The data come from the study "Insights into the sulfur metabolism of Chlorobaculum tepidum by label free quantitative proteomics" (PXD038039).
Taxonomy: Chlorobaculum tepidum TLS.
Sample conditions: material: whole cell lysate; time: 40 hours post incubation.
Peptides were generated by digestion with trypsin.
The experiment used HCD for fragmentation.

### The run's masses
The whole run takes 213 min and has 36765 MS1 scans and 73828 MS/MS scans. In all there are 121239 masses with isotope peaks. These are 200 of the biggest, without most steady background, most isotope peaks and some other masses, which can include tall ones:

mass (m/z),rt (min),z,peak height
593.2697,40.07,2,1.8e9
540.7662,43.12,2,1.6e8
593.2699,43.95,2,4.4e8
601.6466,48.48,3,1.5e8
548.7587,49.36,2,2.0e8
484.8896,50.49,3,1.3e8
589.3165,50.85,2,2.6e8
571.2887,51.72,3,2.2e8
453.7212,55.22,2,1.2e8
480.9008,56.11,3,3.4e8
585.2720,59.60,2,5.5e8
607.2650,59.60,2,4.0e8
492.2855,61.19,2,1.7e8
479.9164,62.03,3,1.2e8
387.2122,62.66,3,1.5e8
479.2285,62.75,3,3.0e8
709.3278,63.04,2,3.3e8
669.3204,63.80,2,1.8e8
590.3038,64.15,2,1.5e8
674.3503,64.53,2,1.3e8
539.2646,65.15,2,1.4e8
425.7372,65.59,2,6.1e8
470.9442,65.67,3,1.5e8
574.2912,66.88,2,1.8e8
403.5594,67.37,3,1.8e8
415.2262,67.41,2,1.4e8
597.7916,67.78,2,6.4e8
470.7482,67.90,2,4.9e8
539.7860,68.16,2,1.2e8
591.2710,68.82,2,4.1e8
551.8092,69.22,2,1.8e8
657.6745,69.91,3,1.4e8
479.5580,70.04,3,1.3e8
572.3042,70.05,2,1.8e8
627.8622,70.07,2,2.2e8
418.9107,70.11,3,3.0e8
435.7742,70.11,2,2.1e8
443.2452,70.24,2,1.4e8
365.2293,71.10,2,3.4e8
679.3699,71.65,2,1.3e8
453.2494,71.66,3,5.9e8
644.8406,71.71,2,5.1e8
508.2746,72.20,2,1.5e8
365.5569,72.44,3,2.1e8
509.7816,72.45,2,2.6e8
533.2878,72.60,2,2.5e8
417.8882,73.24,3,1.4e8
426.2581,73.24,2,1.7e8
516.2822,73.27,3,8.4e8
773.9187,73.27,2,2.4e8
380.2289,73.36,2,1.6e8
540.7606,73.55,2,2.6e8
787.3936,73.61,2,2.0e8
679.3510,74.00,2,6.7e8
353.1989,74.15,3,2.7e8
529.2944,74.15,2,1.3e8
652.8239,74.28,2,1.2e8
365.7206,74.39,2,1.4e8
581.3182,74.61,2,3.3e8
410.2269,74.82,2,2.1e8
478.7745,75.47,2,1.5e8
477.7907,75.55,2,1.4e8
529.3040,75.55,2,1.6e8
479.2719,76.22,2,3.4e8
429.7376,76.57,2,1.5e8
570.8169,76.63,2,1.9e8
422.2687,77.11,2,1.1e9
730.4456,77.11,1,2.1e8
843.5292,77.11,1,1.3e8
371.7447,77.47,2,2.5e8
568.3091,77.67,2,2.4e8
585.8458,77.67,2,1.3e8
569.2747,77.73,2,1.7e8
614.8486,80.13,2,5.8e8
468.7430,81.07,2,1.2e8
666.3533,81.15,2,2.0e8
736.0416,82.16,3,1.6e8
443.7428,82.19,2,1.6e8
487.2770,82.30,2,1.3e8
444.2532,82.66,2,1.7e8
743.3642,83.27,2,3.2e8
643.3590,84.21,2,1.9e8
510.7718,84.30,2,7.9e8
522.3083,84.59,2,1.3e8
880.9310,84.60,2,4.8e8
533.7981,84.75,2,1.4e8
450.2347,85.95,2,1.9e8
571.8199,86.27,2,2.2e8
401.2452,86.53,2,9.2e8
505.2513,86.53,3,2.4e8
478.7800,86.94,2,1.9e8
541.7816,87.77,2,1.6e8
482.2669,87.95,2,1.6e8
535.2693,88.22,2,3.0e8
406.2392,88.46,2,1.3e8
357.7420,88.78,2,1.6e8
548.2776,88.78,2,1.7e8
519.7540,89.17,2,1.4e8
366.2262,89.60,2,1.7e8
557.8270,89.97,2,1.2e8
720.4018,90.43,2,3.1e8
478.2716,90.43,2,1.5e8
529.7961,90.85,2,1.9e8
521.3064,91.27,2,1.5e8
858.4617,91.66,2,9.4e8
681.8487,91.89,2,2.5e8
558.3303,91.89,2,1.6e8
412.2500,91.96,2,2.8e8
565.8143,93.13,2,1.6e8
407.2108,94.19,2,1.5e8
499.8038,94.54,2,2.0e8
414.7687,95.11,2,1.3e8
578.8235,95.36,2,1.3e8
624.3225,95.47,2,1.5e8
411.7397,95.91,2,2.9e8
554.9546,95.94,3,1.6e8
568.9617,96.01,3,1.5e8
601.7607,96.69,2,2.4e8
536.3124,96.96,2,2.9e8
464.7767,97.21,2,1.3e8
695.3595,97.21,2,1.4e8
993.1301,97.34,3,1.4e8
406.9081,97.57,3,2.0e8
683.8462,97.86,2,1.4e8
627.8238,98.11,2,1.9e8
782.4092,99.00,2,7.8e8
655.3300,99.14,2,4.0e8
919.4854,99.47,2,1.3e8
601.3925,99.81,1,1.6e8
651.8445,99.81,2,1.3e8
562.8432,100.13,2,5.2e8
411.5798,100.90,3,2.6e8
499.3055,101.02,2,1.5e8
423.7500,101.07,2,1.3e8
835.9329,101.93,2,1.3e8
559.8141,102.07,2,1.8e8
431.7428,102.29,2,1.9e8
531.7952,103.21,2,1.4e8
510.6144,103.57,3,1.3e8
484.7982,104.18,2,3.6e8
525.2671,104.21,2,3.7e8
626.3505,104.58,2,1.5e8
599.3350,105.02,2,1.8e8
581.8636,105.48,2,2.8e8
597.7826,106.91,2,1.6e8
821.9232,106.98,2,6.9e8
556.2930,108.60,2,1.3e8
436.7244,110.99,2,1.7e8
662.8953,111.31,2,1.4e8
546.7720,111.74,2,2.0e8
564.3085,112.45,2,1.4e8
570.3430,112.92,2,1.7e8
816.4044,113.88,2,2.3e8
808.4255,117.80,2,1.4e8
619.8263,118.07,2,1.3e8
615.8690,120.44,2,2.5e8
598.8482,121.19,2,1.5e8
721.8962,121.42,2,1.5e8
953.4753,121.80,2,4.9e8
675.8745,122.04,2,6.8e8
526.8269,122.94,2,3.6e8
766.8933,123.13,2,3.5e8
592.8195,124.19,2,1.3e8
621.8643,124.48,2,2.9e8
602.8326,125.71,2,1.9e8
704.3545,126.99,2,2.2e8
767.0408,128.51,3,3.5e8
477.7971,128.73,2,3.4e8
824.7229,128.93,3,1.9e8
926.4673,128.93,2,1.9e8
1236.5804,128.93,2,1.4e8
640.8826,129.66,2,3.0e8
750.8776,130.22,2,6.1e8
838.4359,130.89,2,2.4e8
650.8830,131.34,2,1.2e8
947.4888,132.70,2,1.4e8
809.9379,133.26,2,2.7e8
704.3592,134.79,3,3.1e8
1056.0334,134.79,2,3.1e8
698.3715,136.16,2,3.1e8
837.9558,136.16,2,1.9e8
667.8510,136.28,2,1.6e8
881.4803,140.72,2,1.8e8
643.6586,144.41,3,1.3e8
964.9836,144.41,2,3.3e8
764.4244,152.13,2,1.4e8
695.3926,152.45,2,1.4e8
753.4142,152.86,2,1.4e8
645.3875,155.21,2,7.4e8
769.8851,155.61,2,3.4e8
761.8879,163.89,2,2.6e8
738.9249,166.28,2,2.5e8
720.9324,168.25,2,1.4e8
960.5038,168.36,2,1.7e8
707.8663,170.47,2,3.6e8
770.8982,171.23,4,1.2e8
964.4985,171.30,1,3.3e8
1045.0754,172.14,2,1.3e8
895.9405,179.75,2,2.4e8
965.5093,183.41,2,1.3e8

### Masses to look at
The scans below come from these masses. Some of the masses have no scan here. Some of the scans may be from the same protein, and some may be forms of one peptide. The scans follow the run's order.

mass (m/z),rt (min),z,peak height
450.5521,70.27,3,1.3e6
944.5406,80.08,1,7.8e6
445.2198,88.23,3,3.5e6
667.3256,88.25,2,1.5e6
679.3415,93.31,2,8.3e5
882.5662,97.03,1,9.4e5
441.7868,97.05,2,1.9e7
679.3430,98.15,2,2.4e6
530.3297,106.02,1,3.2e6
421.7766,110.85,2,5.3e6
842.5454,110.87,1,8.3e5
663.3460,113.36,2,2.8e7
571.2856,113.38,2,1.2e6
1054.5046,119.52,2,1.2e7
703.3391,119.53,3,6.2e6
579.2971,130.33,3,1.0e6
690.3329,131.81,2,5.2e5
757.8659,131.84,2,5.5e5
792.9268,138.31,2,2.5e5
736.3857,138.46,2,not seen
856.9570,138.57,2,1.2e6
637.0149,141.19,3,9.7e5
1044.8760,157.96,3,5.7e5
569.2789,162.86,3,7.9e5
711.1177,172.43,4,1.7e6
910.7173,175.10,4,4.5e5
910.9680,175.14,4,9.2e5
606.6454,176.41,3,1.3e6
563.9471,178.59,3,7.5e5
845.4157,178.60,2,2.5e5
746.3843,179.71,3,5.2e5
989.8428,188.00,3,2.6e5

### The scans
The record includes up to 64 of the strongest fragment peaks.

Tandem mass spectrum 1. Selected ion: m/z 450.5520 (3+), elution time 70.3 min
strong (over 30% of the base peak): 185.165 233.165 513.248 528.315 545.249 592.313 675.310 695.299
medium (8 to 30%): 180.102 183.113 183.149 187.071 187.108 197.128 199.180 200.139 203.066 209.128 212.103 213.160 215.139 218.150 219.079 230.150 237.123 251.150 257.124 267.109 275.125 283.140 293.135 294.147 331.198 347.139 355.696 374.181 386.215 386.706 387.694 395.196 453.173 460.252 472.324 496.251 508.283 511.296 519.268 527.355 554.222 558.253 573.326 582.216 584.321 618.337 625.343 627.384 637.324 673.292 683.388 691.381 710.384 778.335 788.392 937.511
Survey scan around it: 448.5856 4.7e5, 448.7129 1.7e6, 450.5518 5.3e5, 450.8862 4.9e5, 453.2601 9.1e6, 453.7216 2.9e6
Possible peptides:
1) FLGEEHEITM(ox)K - 99%
Source protein: Thioredoxin (CT1215, Q8KD40)
What each peak is:
230.15: y2-CH4SO
233.17: a2
294.15: y2
331.20: y3-CH4SO
355.70: y6-CH4SO(2+)
387.69: y6(2+)
395.20: y3
508.28: y4
513.25: y9-CH4SO(2+)
545.25: y9(2+)
558.25: b5-H2O
573.33: y5-CH4SO
637.32: y5
710.38: y6-CH4SO

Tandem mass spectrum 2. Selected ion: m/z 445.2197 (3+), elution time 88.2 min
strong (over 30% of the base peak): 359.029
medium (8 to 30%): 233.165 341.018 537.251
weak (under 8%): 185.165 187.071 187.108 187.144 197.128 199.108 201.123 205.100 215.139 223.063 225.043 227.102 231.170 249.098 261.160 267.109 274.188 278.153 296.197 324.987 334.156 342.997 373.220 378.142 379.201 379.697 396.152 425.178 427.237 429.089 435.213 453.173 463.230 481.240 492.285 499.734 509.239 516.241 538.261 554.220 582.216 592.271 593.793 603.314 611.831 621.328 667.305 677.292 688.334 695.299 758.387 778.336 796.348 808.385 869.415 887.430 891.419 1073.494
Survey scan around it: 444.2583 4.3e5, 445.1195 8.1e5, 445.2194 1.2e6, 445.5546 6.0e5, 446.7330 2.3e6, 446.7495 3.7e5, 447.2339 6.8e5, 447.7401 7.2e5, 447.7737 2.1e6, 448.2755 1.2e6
Against scan 1, the neutral mass is about 16.00 Da lighter. Shifted by that mass, divided by the ion's charge: that scan's y2 to 278.15, y3 to 379.20, y4 to 492.29, y5 to 621.33, y6(2+) to 379.70.
Possible peptides:
1) FLGEEHEITMK - 99%
Source protein: Thioredoxin (CT1215, Q8KD40)
What each peak is:
233.17: a2
261.16: b2
278.15: y2
378.14: internal EEH-H2O
379.20: y3
379.70: y6(2+)
396.15: internal EEH
435.21: y7-H2O(2+)
453.17: internal GEEH
481.24: internal HEIT
492.29: y4
499.73: y8-H2O(2+)
509.24: internal EHEI
537.25: y9(2+)
593.79: y10(2+)
603.31: y5-H2O
621.33: y5
758.39: y6
869.42: y7-H2O
887.43: y7
1073.49: y9

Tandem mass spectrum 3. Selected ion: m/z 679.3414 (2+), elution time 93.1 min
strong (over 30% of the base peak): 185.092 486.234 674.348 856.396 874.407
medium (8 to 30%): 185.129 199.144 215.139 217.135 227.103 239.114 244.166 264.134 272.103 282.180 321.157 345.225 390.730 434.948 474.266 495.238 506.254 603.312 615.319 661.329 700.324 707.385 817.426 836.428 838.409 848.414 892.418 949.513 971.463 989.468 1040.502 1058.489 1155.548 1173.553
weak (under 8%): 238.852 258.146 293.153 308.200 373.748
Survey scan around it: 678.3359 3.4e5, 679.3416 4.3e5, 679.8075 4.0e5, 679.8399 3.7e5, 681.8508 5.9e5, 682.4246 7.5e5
Possible peptides:
1) ALPSPW(diox)AEEVAR - 90%
Source protein: Thioredoxin (CT1215, Q8KD40)
What each peak is:
185.09: internal PS
185.13: b2
282.18: b3
345.23: y3
474.27: y4
486.23: y8-H2O(2+)
495.24: y8(2+)
603.31: y5
674.35: y6
874.41: y7-H2O
892.42: y7
971.46: y8-H2O
989.47: y8
1058.49: y9-H2O
1155.55: y10-H2O
1173.55: y10

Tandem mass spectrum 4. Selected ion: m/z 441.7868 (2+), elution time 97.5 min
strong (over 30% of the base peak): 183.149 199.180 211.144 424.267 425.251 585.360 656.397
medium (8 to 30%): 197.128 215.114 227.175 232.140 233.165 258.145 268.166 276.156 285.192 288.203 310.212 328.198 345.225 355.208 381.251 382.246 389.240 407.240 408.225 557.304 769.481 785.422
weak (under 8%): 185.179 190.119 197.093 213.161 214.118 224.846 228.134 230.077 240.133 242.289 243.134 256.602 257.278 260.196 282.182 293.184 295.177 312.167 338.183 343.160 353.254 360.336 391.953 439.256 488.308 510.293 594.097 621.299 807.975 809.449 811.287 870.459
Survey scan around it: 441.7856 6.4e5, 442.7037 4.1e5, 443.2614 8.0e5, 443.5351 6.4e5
Possible peptides:
1) ILAPVLEK - 99%
Source protein: Thioredoxin (CT1215, Q8KD40)
What each peak is:
199.18: a2
227.18: b2
258.15: y2-H2O
268.17: internal APV
276.16: y2
282.18: internal LAP
293.18: y5(2+)
310.21: internal PVL
381.25: internal LAPV
389.24: y3
439.26: internal PVLE
488.31: y4
585.36: y5
656.40: y6
769.48: y7

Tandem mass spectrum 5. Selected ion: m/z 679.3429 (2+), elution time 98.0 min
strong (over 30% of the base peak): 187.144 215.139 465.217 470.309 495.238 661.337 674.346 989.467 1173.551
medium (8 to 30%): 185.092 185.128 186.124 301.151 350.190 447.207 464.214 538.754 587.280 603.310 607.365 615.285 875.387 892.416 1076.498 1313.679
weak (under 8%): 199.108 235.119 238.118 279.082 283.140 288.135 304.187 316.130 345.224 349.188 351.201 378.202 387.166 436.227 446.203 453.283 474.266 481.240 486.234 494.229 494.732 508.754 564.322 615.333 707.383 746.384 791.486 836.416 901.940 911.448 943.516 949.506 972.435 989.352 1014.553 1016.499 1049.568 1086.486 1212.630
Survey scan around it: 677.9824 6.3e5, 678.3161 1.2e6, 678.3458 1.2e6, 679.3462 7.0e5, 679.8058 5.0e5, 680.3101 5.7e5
The same precursor as scan 3, but 5 min later. Recurring here: scan 3's y3, y4, y5, y6, y7, y8, y8(2+) and y10.
Possible peptides:
1) ALPSPW(diox)AEEVAR - 90%
Source protein: Thioredoxin (CT1215, Q8KD40)
What each peak is:
185.09: internal PS
185.13: b2
288.14: internal PW(diox)-CO
316.13: internal PW(diox)
345.22: y3
351.20: b4-H2O
387.17: internal PW(diox)A
474.27: y4
486.23: y8-H2O(2+)
495.24: y8(2+)
538.75: y9(2+)
587.28: y10(2+)
603.31: y5
674.35: y6
875.39: y7-NH3
892.42: y7
972.44: y8-NH3
989.47: y8
1076.50: y9
1173.55: y10

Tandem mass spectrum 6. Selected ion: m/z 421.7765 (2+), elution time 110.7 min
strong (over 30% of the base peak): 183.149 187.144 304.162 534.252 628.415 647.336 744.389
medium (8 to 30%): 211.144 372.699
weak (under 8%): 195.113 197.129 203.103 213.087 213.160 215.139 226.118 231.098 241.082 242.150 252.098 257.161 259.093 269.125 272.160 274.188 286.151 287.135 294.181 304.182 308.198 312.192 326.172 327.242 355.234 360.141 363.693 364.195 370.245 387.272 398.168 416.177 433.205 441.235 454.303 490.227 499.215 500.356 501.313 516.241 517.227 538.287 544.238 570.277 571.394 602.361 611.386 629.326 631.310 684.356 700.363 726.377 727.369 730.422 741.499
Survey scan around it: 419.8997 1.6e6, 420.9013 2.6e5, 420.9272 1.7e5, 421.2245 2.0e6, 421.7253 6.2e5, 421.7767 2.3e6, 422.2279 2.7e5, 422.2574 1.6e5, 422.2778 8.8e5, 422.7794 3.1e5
Possible peptides:
1) TLGALLVR - 99%
Source protein: Thioredoxin (CT1215, Q8KD40)
What each peak is:
187.14: a2
197.13: b2-H2O
215.14: b2
242.15: internal LGA
257.16: y2-NH3
272.16: b3
274.19: y2
355.23: internal LGAL
370.25: y3-NH3
387.27: y3
500.36: y4
571.39: y5
611.39: y6-NH3
628.42: y6
741.50: y7

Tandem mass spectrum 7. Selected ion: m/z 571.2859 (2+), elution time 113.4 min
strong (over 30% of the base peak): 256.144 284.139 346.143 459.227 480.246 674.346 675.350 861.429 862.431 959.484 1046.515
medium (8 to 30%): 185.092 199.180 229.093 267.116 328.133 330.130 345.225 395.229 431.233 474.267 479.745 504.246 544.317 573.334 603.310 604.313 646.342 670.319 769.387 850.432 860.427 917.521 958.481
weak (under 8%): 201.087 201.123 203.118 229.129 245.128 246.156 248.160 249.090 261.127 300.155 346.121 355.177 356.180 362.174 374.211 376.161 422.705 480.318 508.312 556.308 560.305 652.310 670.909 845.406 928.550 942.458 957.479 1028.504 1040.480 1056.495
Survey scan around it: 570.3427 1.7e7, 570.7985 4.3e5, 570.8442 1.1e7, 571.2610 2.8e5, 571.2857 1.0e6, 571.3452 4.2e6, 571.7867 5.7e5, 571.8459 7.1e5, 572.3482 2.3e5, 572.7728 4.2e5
Compared with scan 3, the neutral mass is about 216.11 Da lighter. Recurring here: that scan's y3, y4, y5 and y6.
Possible peptides:
1) PSPWAEEVAR - 90%
Source protein: Thioredoxin (CT1215, Q8KD40)
What each peak is:
185.09: b2
229.13: y2-NH3
246.16: y2
345.23: y3
474.27: y4
603.31: y5
674.35: y6
860.43: y7
957.48: y8

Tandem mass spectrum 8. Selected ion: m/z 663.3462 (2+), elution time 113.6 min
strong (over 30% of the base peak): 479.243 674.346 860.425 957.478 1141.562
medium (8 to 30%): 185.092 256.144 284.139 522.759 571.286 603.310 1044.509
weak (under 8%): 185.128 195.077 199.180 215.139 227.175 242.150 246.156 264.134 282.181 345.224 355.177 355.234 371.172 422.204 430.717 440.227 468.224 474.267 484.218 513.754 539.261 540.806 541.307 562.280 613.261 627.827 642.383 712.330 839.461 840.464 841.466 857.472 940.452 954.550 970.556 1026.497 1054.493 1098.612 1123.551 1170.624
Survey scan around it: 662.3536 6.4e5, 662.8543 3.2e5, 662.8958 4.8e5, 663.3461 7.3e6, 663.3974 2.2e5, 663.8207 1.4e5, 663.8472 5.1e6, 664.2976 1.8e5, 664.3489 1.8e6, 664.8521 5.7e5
Relative to scan 3, this peptide measures about 31.99 Da lighter. Shared peaks include scan 3's b2, b3, y3, y4, y5 and y6. Shifted by that mass, divided by the ion's charge: scan 3's y7 to 860.43, y8 to 957.48, y8(2+) to 479.24, y10 to 1141.56.
Possible peptides:
1) ALPSPWAEEVAR - 99%
Source protein: Thioredoxin (CT1215, Q8KD40)
What each peak is:
185.09: internal PS
185.13: b2
246.16: y2
256.14: internal PW-CO
282.18: b3
284.14: internal PW
345.22: y3
355.18: internal PWA
371.17: internal SPW
422.20: y7-NH3(2+)
430.72: y7(2+)
468.22: internal PSPW
474.27: y4
479.24: y8(2+)
484.22: internal PWAE
513.75: y9-H2O(2+)
522.76: y9(2+)
539.26: internal PSPWA
562.28: y10-H2O(2+)
571.29: y10(2+)
603.31: y5
613.26: internal PWAEE
627.83: y11(2+)
674.35: y6
712.33: internal PWAEEV
860.43: y7
940.45: y8-NH3
957.48: y8
1026.50: y9-H2O
1044.51: y9
1123.55: y10-H2O
1141.56: y10

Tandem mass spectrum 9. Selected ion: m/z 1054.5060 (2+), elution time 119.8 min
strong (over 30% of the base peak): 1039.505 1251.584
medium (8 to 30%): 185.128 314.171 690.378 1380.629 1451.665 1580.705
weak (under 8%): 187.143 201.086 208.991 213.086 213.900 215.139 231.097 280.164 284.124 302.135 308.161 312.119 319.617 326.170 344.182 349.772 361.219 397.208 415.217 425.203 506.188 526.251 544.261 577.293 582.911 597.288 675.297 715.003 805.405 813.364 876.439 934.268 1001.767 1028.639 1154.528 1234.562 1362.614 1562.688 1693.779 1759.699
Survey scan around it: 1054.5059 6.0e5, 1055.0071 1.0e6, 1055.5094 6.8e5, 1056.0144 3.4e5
Possible peptides:
1) LAETLEAEPDYADLSESVR - 99%
Source protein: Thioredoxin (CT1215, Q8KD40)
What each peak is:
185.13: b2
187.14: internal TL-CO
201.09: internal AE
213.09: internal PD
215.14: internal TL
231.10: internal ET
284.12: internal AET-H2O
302.14: internal AET
314.17: b3
326.17: internal ETL-H2O
344.18: internal ETL
361.22: y3
397.21: b4-H2O
415.22: b4
577.29: y5
675.30: internal PDYADL
690.38: y6
805.41: y7
876.44: y8
1039.51: y9
1154.53: y10
1234.56: y11-NH3
1251.58: y11
1362.61: y12-H2O
1380.63: y12
1451.67: y13
1562.69: y14-H2O
1580.71: y14
1693.78: y15

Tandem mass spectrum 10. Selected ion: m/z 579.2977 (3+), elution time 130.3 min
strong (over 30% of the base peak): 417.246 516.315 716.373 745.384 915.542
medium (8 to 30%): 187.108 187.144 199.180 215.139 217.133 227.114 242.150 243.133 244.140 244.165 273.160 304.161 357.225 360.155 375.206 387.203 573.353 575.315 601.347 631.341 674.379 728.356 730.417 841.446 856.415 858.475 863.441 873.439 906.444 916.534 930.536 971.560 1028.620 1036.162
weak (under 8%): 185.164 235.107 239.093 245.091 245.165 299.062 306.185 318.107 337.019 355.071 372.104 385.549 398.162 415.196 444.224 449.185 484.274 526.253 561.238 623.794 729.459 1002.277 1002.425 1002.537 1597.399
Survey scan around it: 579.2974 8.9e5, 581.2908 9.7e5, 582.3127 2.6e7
Possible peptides:
1) SRIPFDFQNDVIER - 99%
Source protein: Thioredoxin (CT1215, Q8KD40)
What each peak is:
215.14: internal IE-CO
227.11: b2-NH3
243.13: internal IE
244.14: b2
304.16: y2
357.23: b3
360.16: internal PFD
417.25: y3
516.32: y4
573.35: a5
601.35: b5
631.34: y5
716.37: b6
728.36: y6-NH3
745.38: y6
856.42: y7-NH3
863.44: b7
873.44: y7

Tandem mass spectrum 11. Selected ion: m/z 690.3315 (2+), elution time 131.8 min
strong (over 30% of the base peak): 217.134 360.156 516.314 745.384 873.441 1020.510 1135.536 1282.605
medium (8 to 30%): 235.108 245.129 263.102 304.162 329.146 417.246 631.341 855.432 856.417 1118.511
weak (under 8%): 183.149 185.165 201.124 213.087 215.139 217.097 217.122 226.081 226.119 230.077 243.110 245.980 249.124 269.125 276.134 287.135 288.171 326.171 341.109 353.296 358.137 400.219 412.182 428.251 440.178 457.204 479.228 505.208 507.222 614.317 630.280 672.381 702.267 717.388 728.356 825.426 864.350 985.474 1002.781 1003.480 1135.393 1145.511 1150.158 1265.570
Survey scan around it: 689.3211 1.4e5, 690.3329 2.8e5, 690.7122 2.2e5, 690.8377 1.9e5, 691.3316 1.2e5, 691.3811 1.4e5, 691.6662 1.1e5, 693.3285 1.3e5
Compared with scan 10, the neutral mass is about 356.22 Da lighter. The peaks in common include scan 10's y2, y3, y4, y5, y6 and y7. Shifted by that mass: scan 10's b5 to 245.13 (b2 here), b6 to 360.16 (b3 here), b7 to 507.22 (b4 here).
Possible peptides:
1) PFDFQNDVIER - 99%
Source protein: Thioredoxin (CT1215, Q8KD40)
What each peak is:
217.13: a2
230.08: internal ND
235.11: internal FD-CO
243.11: internal QN
245.13: b2
263.10: internal FD
276.13: internal FQ
287.14: y2-NH3
304.16: y2
329.15: internal NDV
358.14: internal QND
360.16: b3
400.22: y3-NH3
417.25: y3
457.20: internal QNDV
479.23: a4
505.21: internal DFQN
507.22: b4
516.31: y4
614.32: y5-NH3
631.34: y5
728.36: y6-NH3
745.38: y6
855.43: y7-H2O
856.42: y7-NH3
864.35: b7
873.44: y7
1003.48: y8-NH3
1020.51: y8
1118.51: y9-NH3
1135.54: y9
1265.57: y10-NH3
1282.61: y10

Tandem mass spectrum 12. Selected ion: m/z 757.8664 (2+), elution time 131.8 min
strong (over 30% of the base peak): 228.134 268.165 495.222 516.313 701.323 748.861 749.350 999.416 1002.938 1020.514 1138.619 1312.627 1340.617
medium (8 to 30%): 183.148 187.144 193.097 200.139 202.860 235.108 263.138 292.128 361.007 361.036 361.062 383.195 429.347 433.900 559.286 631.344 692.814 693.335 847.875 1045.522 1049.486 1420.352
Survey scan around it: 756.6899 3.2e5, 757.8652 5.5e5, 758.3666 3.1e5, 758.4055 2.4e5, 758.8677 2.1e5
Possible peptides:
1) IPFDFQNDVIER with a sodium ion in place of a proton (+21.982 Da) (unlocalised) - 40%
2) something unlisted - 60%
Source protein: Thioredoxin (CT1215, Q8KD40), if the peptide is right
What each peak is:
183.15: a2
495.22: b4
516.31: y4
631.34: y5
692.81: y11-NH3(2+)
701.32: y11(2+)
748.86: parent-H2O(2+)
749.35: parent-NH3(2+)
999.42: b8
1020.51: y8
1312.63: a11
1340.62: b11

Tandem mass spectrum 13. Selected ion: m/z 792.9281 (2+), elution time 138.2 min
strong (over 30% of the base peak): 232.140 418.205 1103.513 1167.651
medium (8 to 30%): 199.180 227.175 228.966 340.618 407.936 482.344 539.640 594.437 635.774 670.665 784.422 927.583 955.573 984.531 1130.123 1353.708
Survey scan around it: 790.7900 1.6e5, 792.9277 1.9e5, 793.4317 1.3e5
Possible peptides:
1) LLVRPASAFPDGEGR - 90%
Source protein: Thioredoxin (CT1215, Q8KD40)
What each peak is:
199.18: a2
227.18: b2
232.14: y2
418.21: y4
482.34: b4
955.57: b9
1103.51: y11
1167.65: b11
1353.71: b13

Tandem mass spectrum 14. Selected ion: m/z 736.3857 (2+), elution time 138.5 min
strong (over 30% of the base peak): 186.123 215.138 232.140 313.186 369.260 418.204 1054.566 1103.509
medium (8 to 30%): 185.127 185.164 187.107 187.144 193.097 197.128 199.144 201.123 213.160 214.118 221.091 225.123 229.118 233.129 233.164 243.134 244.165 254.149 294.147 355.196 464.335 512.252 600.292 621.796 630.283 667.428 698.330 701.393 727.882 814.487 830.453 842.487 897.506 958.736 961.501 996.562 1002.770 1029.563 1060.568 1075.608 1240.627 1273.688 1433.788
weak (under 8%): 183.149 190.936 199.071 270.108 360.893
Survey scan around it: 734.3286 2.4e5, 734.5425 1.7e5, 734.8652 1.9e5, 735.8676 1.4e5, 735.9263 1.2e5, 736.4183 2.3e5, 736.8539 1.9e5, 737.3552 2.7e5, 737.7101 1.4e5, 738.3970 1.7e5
Relative to scan 13, the neutral mass is about 113.08 Da lighter. Shared peaks include scan 13's y2, y4 and y11. Shifted by that mass: scan 13's b4 to 369.26 (b3 here), b9 to 842.49 (b8 here), b11 to 1054.57 (b10 here), b13 to 1240.63 (b12 here).
Possible peptides:
1) LVRPASAFPDGEGR - 70%
2) something unlisted - 30%
Source protein: Thioredoxin (CT1215, Q8KD40), if the peptide is right
What each peak is:
185.16: a2
213.16: b2
232.14: y2
270.11: internal PDG
369.26: b3
418.20: y4
621.80: y12-NH3(2+)
630.28: y6
814.49: a8
842.49: b8
1054.57: b10
1103.51: y11
1240.63: b12

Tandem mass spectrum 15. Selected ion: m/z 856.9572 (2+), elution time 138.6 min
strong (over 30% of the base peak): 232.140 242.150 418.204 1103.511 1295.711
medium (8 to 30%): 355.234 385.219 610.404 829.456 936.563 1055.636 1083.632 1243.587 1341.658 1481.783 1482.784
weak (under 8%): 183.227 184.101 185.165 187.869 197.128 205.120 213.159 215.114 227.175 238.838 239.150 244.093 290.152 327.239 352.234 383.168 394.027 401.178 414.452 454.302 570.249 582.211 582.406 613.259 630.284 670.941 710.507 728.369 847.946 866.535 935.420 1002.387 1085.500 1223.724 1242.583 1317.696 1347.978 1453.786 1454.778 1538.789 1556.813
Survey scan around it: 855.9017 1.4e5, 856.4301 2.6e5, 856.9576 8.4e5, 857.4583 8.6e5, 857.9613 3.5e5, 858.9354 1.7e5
Against scan 13, this peptide measures about 128.06 Da heavier. Shared peaks include that scan's y2, y4 and y11. Shifted by that mass: scan 13's b2 to 355.23 (b4 here), b4 to 610.40 (b6 here), b9 to 1083.63 (b11 here), b11 to 1295.71 (b13 here), b13 to 1481.78 (b15 here).
Possible peptides:
1) GALLVRPASAFPDGEGR - 99%
Source protein: Thioredoxin (CT1215, Q8KD40)
What each peak is:
185.17: internal LV-CO
213.16: internal LV
215.11: y2-NH3
227.18: internal LL
232.14: y2
242.15: b3
244.09: internal GEG
327.24: a4
355.23: b4
401.18: y4-NH3
418.20: y4
454.30: b5
582.41: a6
610.40: b6
613.26: y6-NH3
630.28: y6
847.95: parent-H2O(2+)
935.42: y9
936.56: b10
1055.64: a11
1083.63: b11
1085.50: y11-H2O
1103.51: y11
1242.58: y12-NH3
1243.59: y12-NH3+i
1295.71: b13
1341.66: y13-NH3
1453.79: a15
1454.78: a15+i
1481.78: b15
1482.78: b15+i
1538.79: b16

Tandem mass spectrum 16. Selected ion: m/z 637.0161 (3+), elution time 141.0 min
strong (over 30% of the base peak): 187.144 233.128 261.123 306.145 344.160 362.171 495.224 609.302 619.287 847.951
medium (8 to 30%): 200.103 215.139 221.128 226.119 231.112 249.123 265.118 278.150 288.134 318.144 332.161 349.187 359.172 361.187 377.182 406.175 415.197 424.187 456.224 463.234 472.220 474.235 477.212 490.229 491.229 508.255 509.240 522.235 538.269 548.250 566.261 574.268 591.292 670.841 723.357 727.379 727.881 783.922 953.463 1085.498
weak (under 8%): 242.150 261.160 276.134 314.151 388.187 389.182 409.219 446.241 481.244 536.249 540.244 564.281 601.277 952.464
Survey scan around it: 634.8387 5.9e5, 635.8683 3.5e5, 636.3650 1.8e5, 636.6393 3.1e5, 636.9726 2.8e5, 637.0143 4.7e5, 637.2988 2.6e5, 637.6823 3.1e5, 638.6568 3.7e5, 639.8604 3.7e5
Possible peptides:
1) TLGALLVRPAS(-h2o)AFPDGEGR - 20%
2) TLGALLVRPASAFPD(-h2o)GEGR - 10%
3) something unlisted - 70%
The peaks do not settle the modification site.
Source protein: Thioredoxin (CT1215, Q8KD40), if the peptide is right
What each peak is under the best match:
187.14: a2
215.14: b2
242.15: internal LGA
288.13: internal S(-h2o)AF
344.16: y3-NH3
359.17: internal AS(-h2o)AF
361.19: y3
389.18: y7(2+)
456.22: internal PAS(-h2o)AF
670.84: y13(2+)
727.38: y14(2+)
727.88: y14(2+)+i
783.92: y15(2+)
847.95: y17(2+)
1085.50: y11

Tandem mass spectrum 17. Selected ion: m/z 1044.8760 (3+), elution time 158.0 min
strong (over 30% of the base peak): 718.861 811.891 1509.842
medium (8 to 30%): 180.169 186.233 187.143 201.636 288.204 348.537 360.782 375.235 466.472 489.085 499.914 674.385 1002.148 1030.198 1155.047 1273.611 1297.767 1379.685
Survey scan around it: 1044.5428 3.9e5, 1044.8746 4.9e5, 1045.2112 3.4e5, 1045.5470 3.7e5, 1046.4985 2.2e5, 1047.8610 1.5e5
Possible peptides:
1) TLGALLVRPASAFPDGEGREAYGEAVESLR picked at isotope +1 - 60%
2) something unlisted - 40%
Source protein: Thioredoxin (CT1215, Q8KD40), if the peptide is right
What each peak is:
187.14: a2
288.20: y2
375.24: y3
674.39: y6
718.86: y13(2+)
811.89: y15(2+)
1273.61: y24-NH3(2+)
1297.77: b13
1379.69: y12
1509.84: b15

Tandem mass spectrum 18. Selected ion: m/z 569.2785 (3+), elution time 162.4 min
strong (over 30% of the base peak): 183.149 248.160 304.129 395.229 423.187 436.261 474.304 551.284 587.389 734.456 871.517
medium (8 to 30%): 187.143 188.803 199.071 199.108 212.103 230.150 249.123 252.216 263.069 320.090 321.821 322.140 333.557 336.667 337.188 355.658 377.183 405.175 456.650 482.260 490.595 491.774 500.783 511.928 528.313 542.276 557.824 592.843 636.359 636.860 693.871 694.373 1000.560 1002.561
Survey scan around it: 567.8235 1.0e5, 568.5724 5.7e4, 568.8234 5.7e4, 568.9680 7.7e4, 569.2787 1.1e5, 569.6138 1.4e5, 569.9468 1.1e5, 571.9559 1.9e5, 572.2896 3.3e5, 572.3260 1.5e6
Possible peptides:
1) GDM(ox)DSALEHFISVLR - 99%
Source protein: Thioredoxin (CT1215, Q8KD40)
What each peak is:
320.09: b3
436.26: y7(2+)
474.30: y4
491.77: y8-H2O(2+)
500.78: y8(2+)
511.93: y13(3+)
587.39: y5
592.84: y10(2+)
636.36: y11(2+)
636.86: y11(2+)+i
693.87: y12(2+)
694.37: y12(2+)+i
734.46: y6
871.52: y7
1000.56: y8

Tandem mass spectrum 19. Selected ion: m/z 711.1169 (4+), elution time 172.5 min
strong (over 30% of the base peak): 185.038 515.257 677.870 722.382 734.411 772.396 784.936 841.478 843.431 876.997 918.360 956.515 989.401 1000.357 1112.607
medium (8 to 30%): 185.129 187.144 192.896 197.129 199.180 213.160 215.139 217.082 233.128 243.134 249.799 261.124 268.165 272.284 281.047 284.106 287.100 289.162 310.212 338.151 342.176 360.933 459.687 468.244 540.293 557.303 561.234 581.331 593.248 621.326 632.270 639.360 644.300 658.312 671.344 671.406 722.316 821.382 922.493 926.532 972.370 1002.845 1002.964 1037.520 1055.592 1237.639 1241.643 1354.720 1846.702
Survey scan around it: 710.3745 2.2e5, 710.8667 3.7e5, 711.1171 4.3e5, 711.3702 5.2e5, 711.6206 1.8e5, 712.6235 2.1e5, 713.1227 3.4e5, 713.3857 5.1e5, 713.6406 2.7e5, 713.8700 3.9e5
Possible peptides:
1) AAAEM(ox)AAGNDAVAITLLEGVLAKEPENR picked at isotope +1 - 99%
Source protein: Thioredoxin (CT1215, Q8KD40)
What each peak is:
185.13: internal AI
187.14: internal IT-CO
197.13: internal IT-H2O
213.16: internal VL
215.14: internal IT
243.13: internal LE
287.10: internal GND
289.16: y2
515.26: y4
561.23: b6
621.33: y11(2+)
632.27: b7
644.30: y5
677.87: y12(2+)
734.41: y13(2+)
772.40: y6
784.94: y14(2+)
841.48: y15(2+)
843.43: y7
877.00: y16(2+)
918.36: b10
926.53: y17(2+)
956.52: y8
972.37: b11-NH3
989.40: b11
1055.59: y9
1112.61: y10
1241.64: y11
1354.72: y12

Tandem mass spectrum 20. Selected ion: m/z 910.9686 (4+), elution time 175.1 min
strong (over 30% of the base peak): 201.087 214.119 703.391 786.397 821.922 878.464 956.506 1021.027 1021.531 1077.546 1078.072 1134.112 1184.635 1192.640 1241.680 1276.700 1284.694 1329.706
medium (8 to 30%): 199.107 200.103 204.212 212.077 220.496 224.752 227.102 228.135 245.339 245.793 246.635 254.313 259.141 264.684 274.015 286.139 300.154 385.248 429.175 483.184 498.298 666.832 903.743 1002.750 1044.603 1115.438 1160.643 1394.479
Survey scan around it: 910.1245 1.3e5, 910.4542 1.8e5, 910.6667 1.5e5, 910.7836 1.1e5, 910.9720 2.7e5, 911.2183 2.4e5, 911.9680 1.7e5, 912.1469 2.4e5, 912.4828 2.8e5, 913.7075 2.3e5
Possible peptides:
1) AAAEM(ox)AAGNDAVAITLLEGVLAKEPENRDAAAMLAR picked at isotope +1 - 90%
Source protein: Thioredoxin (CT1215, Q8KD40)
What each peak is:
200.10: internal AAG
214.12: b3
286.14: internal DAV
300.15: internal LEG
703.39: y7
786.40: y14(2+)
821.92: y15(2+)
878.46: y16(2+)
956.51: y18(2+)
1021.03: y19(2+)
1021.53: y19(2+)+i
1134.11: y21(2+)
1184.64: y22(2+)
1276.70: y24(2+)

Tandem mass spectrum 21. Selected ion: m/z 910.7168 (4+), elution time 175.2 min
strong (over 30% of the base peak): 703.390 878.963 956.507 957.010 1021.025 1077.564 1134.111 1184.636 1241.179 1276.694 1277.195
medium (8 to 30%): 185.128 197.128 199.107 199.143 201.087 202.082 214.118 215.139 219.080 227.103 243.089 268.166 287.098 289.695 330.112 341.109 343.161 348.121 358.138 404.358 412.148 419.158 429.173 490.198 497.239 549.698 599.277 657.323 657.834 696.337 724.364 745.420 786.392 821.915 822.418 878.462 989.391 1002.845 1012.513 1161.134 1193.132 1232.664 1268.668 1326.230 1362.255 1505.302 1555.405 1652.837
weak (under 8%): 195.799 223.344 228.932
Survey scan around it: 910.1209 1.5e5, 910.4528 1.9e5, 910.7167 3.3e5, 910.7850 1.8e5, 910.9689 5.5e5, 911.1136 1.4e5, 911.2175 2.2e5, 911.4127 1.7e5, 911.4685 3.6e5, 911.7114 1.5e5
Possible peptides:
1) AAAEM(ox)AAGNDAVAITLLEGVLAKEPENRDAAAMLAR - 90%
Source protein: Thioredoxin (CT1215, Q8KD40)
What each peak is:
185.13: internal AI
197.13: internal IT-H2O
199.11: internal EP-CO
201.09: internal AE
214.12: b3
215.14: internal IT
219.08: internal M(ox)A
227.10: internal EP
287.10: internal GND
330.11: internal AEM(ox)-H2O
343.16: b4
348.12: internal AEM(ox)
358.14: internal AGND
419.16: internal AAEM(ox)
490.20: b5
497.24: b6-CH4SO
657.83: y12(2+)
703.39: y7
786.39: y14(2+)
821.92: y15(2+)
822.42: y15(2+)+i
878.46: y16(2+)
878.96: y16(2+)+i
956.51: y18(2+)
957.01: y18(2+)+i
989.39: b11
1012.51: y19-NH3(2+)
1021.03: y19(2+)
1077.56: y20(2+)
1134.11: y21(2+)
1184.64: y22(2+)
1232.66: y23-NH3(2+)
1241.18: y23(2+)
1276.69: y24(2+)
1277.20: y24(2+)+i
1326.23: y25(2+)

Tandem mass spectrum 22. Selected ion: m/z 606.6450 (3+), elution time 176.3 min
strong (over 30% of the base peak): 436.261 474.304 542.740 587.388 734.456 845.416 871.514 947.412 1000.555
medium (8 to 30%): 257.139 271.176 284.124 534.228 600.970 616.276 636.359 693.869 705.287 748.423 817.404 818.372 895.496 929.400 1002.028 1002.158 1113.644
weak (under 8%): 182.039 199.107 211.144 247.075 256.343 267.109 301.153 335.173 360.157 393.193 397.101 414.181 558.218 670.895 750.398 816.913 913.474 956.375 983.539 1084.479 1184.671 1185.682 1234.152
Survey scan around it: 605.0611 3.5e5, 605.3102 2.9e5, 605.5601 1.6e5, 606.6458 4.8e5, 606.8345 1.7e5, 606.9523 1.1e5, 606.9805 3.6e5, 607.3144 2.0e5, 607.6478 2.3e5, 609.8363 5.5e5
Relative to scan 18, the neutral mass is about 112.10 Da heavier. Recurring here: that scan's y4, y5, y6, y7, y7(2+), y8, y11(2+) and y12(2+).
Possible peptides:
1) KGDMDSALEHFISVLR - 99%
Source protein: Thioredoxin (CT1215, Q8KD40)
What each peak is:
247.08: internal DM
267.11: internal EH
271.18: y2-NH3
284.12: b3-NH3
301.15: b3
414.18: b4-H2O
436.26: y7(2+)
474.30: y4
534.23: b10-NH3(2+)
542.74: b10(2+)
587.39: y5
600.97: parent-NH3(3+)
616.28: b11(2+)
636.36: y11(2+)
693.87: y12(2+)
705.29: b7
734.46: y6
816.91: y14(2+)
818.37: b8
845.42: y15(2+)
871.51: y7
929.40: b9-H2O
947.41: b9
983.54: y8-NH3
1000.56: y8
1084.48: b10
1113.64: y9
1184.67: y10
1185.68: y10+i

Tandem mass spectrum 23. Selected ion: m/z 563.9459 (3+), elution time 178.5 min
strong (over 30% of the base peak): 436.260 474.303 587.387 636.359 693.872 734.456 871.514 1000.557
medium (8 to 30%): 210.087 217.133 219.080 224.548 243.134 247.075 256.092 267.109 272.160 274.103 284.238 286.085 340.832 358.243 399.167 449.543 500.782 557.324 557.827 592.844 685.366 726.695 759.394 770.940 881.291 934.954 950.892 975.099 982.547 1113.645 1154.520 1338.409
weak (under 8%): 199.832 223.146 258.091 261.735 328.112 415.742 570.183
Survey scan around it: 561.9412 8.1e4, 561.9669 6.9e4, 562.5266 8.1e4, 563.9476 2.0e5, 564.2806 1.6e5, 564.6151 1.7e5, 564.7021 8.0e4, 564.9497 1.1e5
Compared with scan 18, the neutral mass is about 16.00 Da lighter. Recurring here: that scan's y6, y7, y7(2+), y8, y8(2+), y10(2+), y11(2+) and y12(2+).
Possible peptides:
1) GDMDSALEHFISVLR - 99%
Source protein: Thioredoxin (CT1215, Q8KD40)
What each peak is:
219.08: internal DM-CO
243.13: internal LE
247.08: internal DM
256.09: internal DSA-H2O
267.11: internal EH
272.16: internal SAL
274.10: internal DSA
286.09: b3-H2O
436.26: y7(2+)
474.30: y4
500.78: y8(2+)
557.32: y9(2+)
557.83: y9(2+)+i
587.39: y5
592.84: y10(2+)
636.36: y11(2+)
693.87: y12(2+)
734.46: y6
759.39: y13(2+)
871.51: y7
982.55: y8-H2O
1000.56: y8
1113.65: y9

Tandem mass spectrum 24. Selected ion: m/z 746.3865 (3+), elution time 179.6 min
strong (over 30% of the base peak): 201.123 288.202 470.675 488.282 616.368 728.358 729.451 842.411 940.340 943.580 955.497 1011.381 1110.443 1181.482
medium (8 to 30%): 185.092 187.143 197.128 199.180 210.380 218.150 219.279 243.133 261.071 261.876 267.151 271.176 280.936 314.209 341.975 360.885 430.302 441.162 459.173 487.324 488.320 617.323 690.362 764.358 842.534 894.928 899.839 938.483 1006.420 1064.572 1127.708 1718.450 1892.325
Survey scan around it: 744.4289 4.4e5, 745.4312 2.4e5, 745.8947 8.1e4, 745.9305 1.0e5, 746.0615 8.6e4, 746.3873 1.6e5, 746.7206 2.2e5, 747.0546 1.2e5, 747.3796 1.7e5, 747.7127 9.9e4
Possible peptides:
1) AAAEM(ox)AAGNDAVAITLLEGVLAK plus a sodium ion in place of a proton (+21.982 Da), site not determined - 90%
Source protein: Thioredoxin (CT1215, Q8KD40)
What each peak is:
201.12: y2-NH3
218.15: y2
314.21: y3-NH3
430.30: y4
487.32: y5
616.37: y6
729.45: y7
842.53: y8
940.34: b10
943.58: y9
1011.38: b11
1110.44: b12
1127.71: y11
1181.48: b13

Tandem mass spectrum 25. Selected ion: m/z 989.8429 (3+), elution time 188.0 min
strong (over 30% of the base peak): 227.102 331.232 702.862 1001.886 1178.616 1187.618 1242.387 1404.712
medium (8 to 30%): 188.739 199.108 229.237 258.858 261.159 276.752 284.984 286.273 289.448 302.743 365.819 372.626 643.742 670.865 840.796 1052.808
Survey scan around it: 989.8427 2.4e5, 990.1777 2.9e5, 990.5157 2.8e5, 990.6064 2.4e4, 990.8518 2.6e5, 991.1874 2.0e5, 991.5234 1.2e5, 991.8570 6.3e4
Possible peptides:
1) LFSNGVVIDEFTGALPEYQIEQWLAK - 60%
2) something unlisted - 40%
Source protein: Thioredoxin (CT1215, Q8KD40), if the peptide is right
What each peak is:
261.16: b2
331.23: y3
702.86: y11(2+)
1178.62: y9
1404.71: y11

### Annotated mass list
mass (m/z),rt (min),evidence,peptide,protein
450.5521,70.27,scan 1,FLGEEHEITM(ox)K,Thioredoxin (Q8KD40)
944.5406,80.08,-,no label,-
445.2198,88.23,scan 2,FLGEEHEITMK,Thioredoxin (Q8KD40)
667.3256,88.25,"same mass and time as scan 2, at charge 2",FLGEEHEITMK,Thioredoxin (Q8KD40)
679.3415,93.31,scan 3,ALPSPW(diox)AEEVAR,Thioredoxin (Q8KD40)
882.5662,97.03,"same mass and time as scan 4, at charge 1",ILAPVLEK,Thioredoxin (Q8KD40)
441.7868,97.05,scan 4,ILAPVLEK,Thioredoxin (Q8KD40)
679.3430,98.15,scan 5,ALPSPW(diox)AEEVAR,Thioredoxin (Q8KD40)
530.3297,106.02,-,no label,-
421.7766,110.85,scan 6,TLGALLVR,Thioredoxin (Q8KD40)
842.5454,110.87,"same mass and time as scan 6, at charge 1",TLGALLVR,Thioredoxin (Q8KD40)
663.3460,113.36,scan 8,ALPSPWAEEVAR,Thioredoxin (Q8KD40)
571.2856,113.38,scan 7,PSPWAEEVAR,Thioredoxin (Q8KD40)
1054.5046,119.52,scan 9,LAETLEAEPDYADLSESVR,Thioredoxin (Q8KD40)
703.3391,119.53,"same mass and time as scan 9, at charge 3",LAETLEAEPDYADLSESVR,Thioredoxin (Q8KD40)
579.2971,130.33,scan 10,SRIPFDFQNDVIER,Thioredoxin (Q8KD40)
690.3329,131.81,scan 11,PFDFQNDVIER,Thioredoxin (Q8KD40)
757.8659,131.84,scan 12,IPFDFQNDVIER + a sodium ion in place of a proton (+21.982 Da) (site open) (only a guess),"Thioredoxin (Q8KD40), if the peptide is right"
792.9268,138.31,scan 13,LLVRPASAFPDGEGR,Thioredoxin (Q8KD40)
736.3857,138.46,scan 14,LVRPASAFPDGEGR (uncertain),"Thioredoxin (Q8KD40), if the peptide is right"
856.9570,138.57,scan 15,GALLVRPASAFPDGEGR,Thioredoxin (Q8KD40)
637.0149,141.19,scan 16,TLGALLVRPAS(-h2o)AFPDGEGR (only a guess),"Thioredoxin (Q8KD40), if the peptide is right"
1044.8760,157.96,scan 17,TLGALLVRPASAFPDGEGREAYGEAVESLR picked at isotope +1 (uncertain),"Thioredoxin (Q8KD40), if the peptide is right"
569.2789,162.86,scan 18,GDM(ox)DSALEHFISVLR,Thioredoxin (Q8KD40)
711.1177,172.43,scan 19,AAAEM(ox)AAGNDAVAITLLEGVLAKEPENR picked at isotope +1,Thioredoxin (Q8KD40)
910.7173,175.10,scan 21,AAAEM(ox)AAGNDAVAITLLEGVLAKEPENRDAAAMLAR,Thioredoxin (Q8KD40)
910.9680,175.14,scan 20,AAAEM(ox)AAGNDAVAITLLEGVLAKEPENRDAAAMLAR picked at isotope +1,Thioredoxin (Q8KD40)
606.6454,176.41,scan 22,KGDMDSALEHFISVLR,Thioredoxin (Q8KD40)
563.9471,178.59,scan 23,GDMDSALEHFISVLR,Thioredoxin (Q8KD40)
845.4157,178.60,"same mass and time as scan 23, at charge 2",GDMDSALEHFISVLR,Thioredoxin (Q8KD40)
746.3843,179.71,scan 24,AAAEM(ox)AAGNDAVAITLLEGVLAK with a sodium ion in place of a proton (+21.982 Da); the site is not settled,Thioredoxin (Q8KD40)
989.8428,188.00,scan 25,LFSNGVVIDEFTGALPEYQIEQWLAK (uncertain),"Thioredoxin (Q8KD40), if the peptide is right"

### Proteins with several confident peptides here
- Scans 1, 2, 3, 4, 5, 6, 7, 8, 9, 10, 11, 13, 15, 18, 19, 20, 21, 22, 23 and 24: 15 peptides of Thioredoxin (CT1215, Q8KD40). These scans cover residues 3-16, 36-43, 105-152, 165-202, 214-229 and 249-259 of its 268 residues. Scans 12, 14, 16, 17 and 25 may belong here too.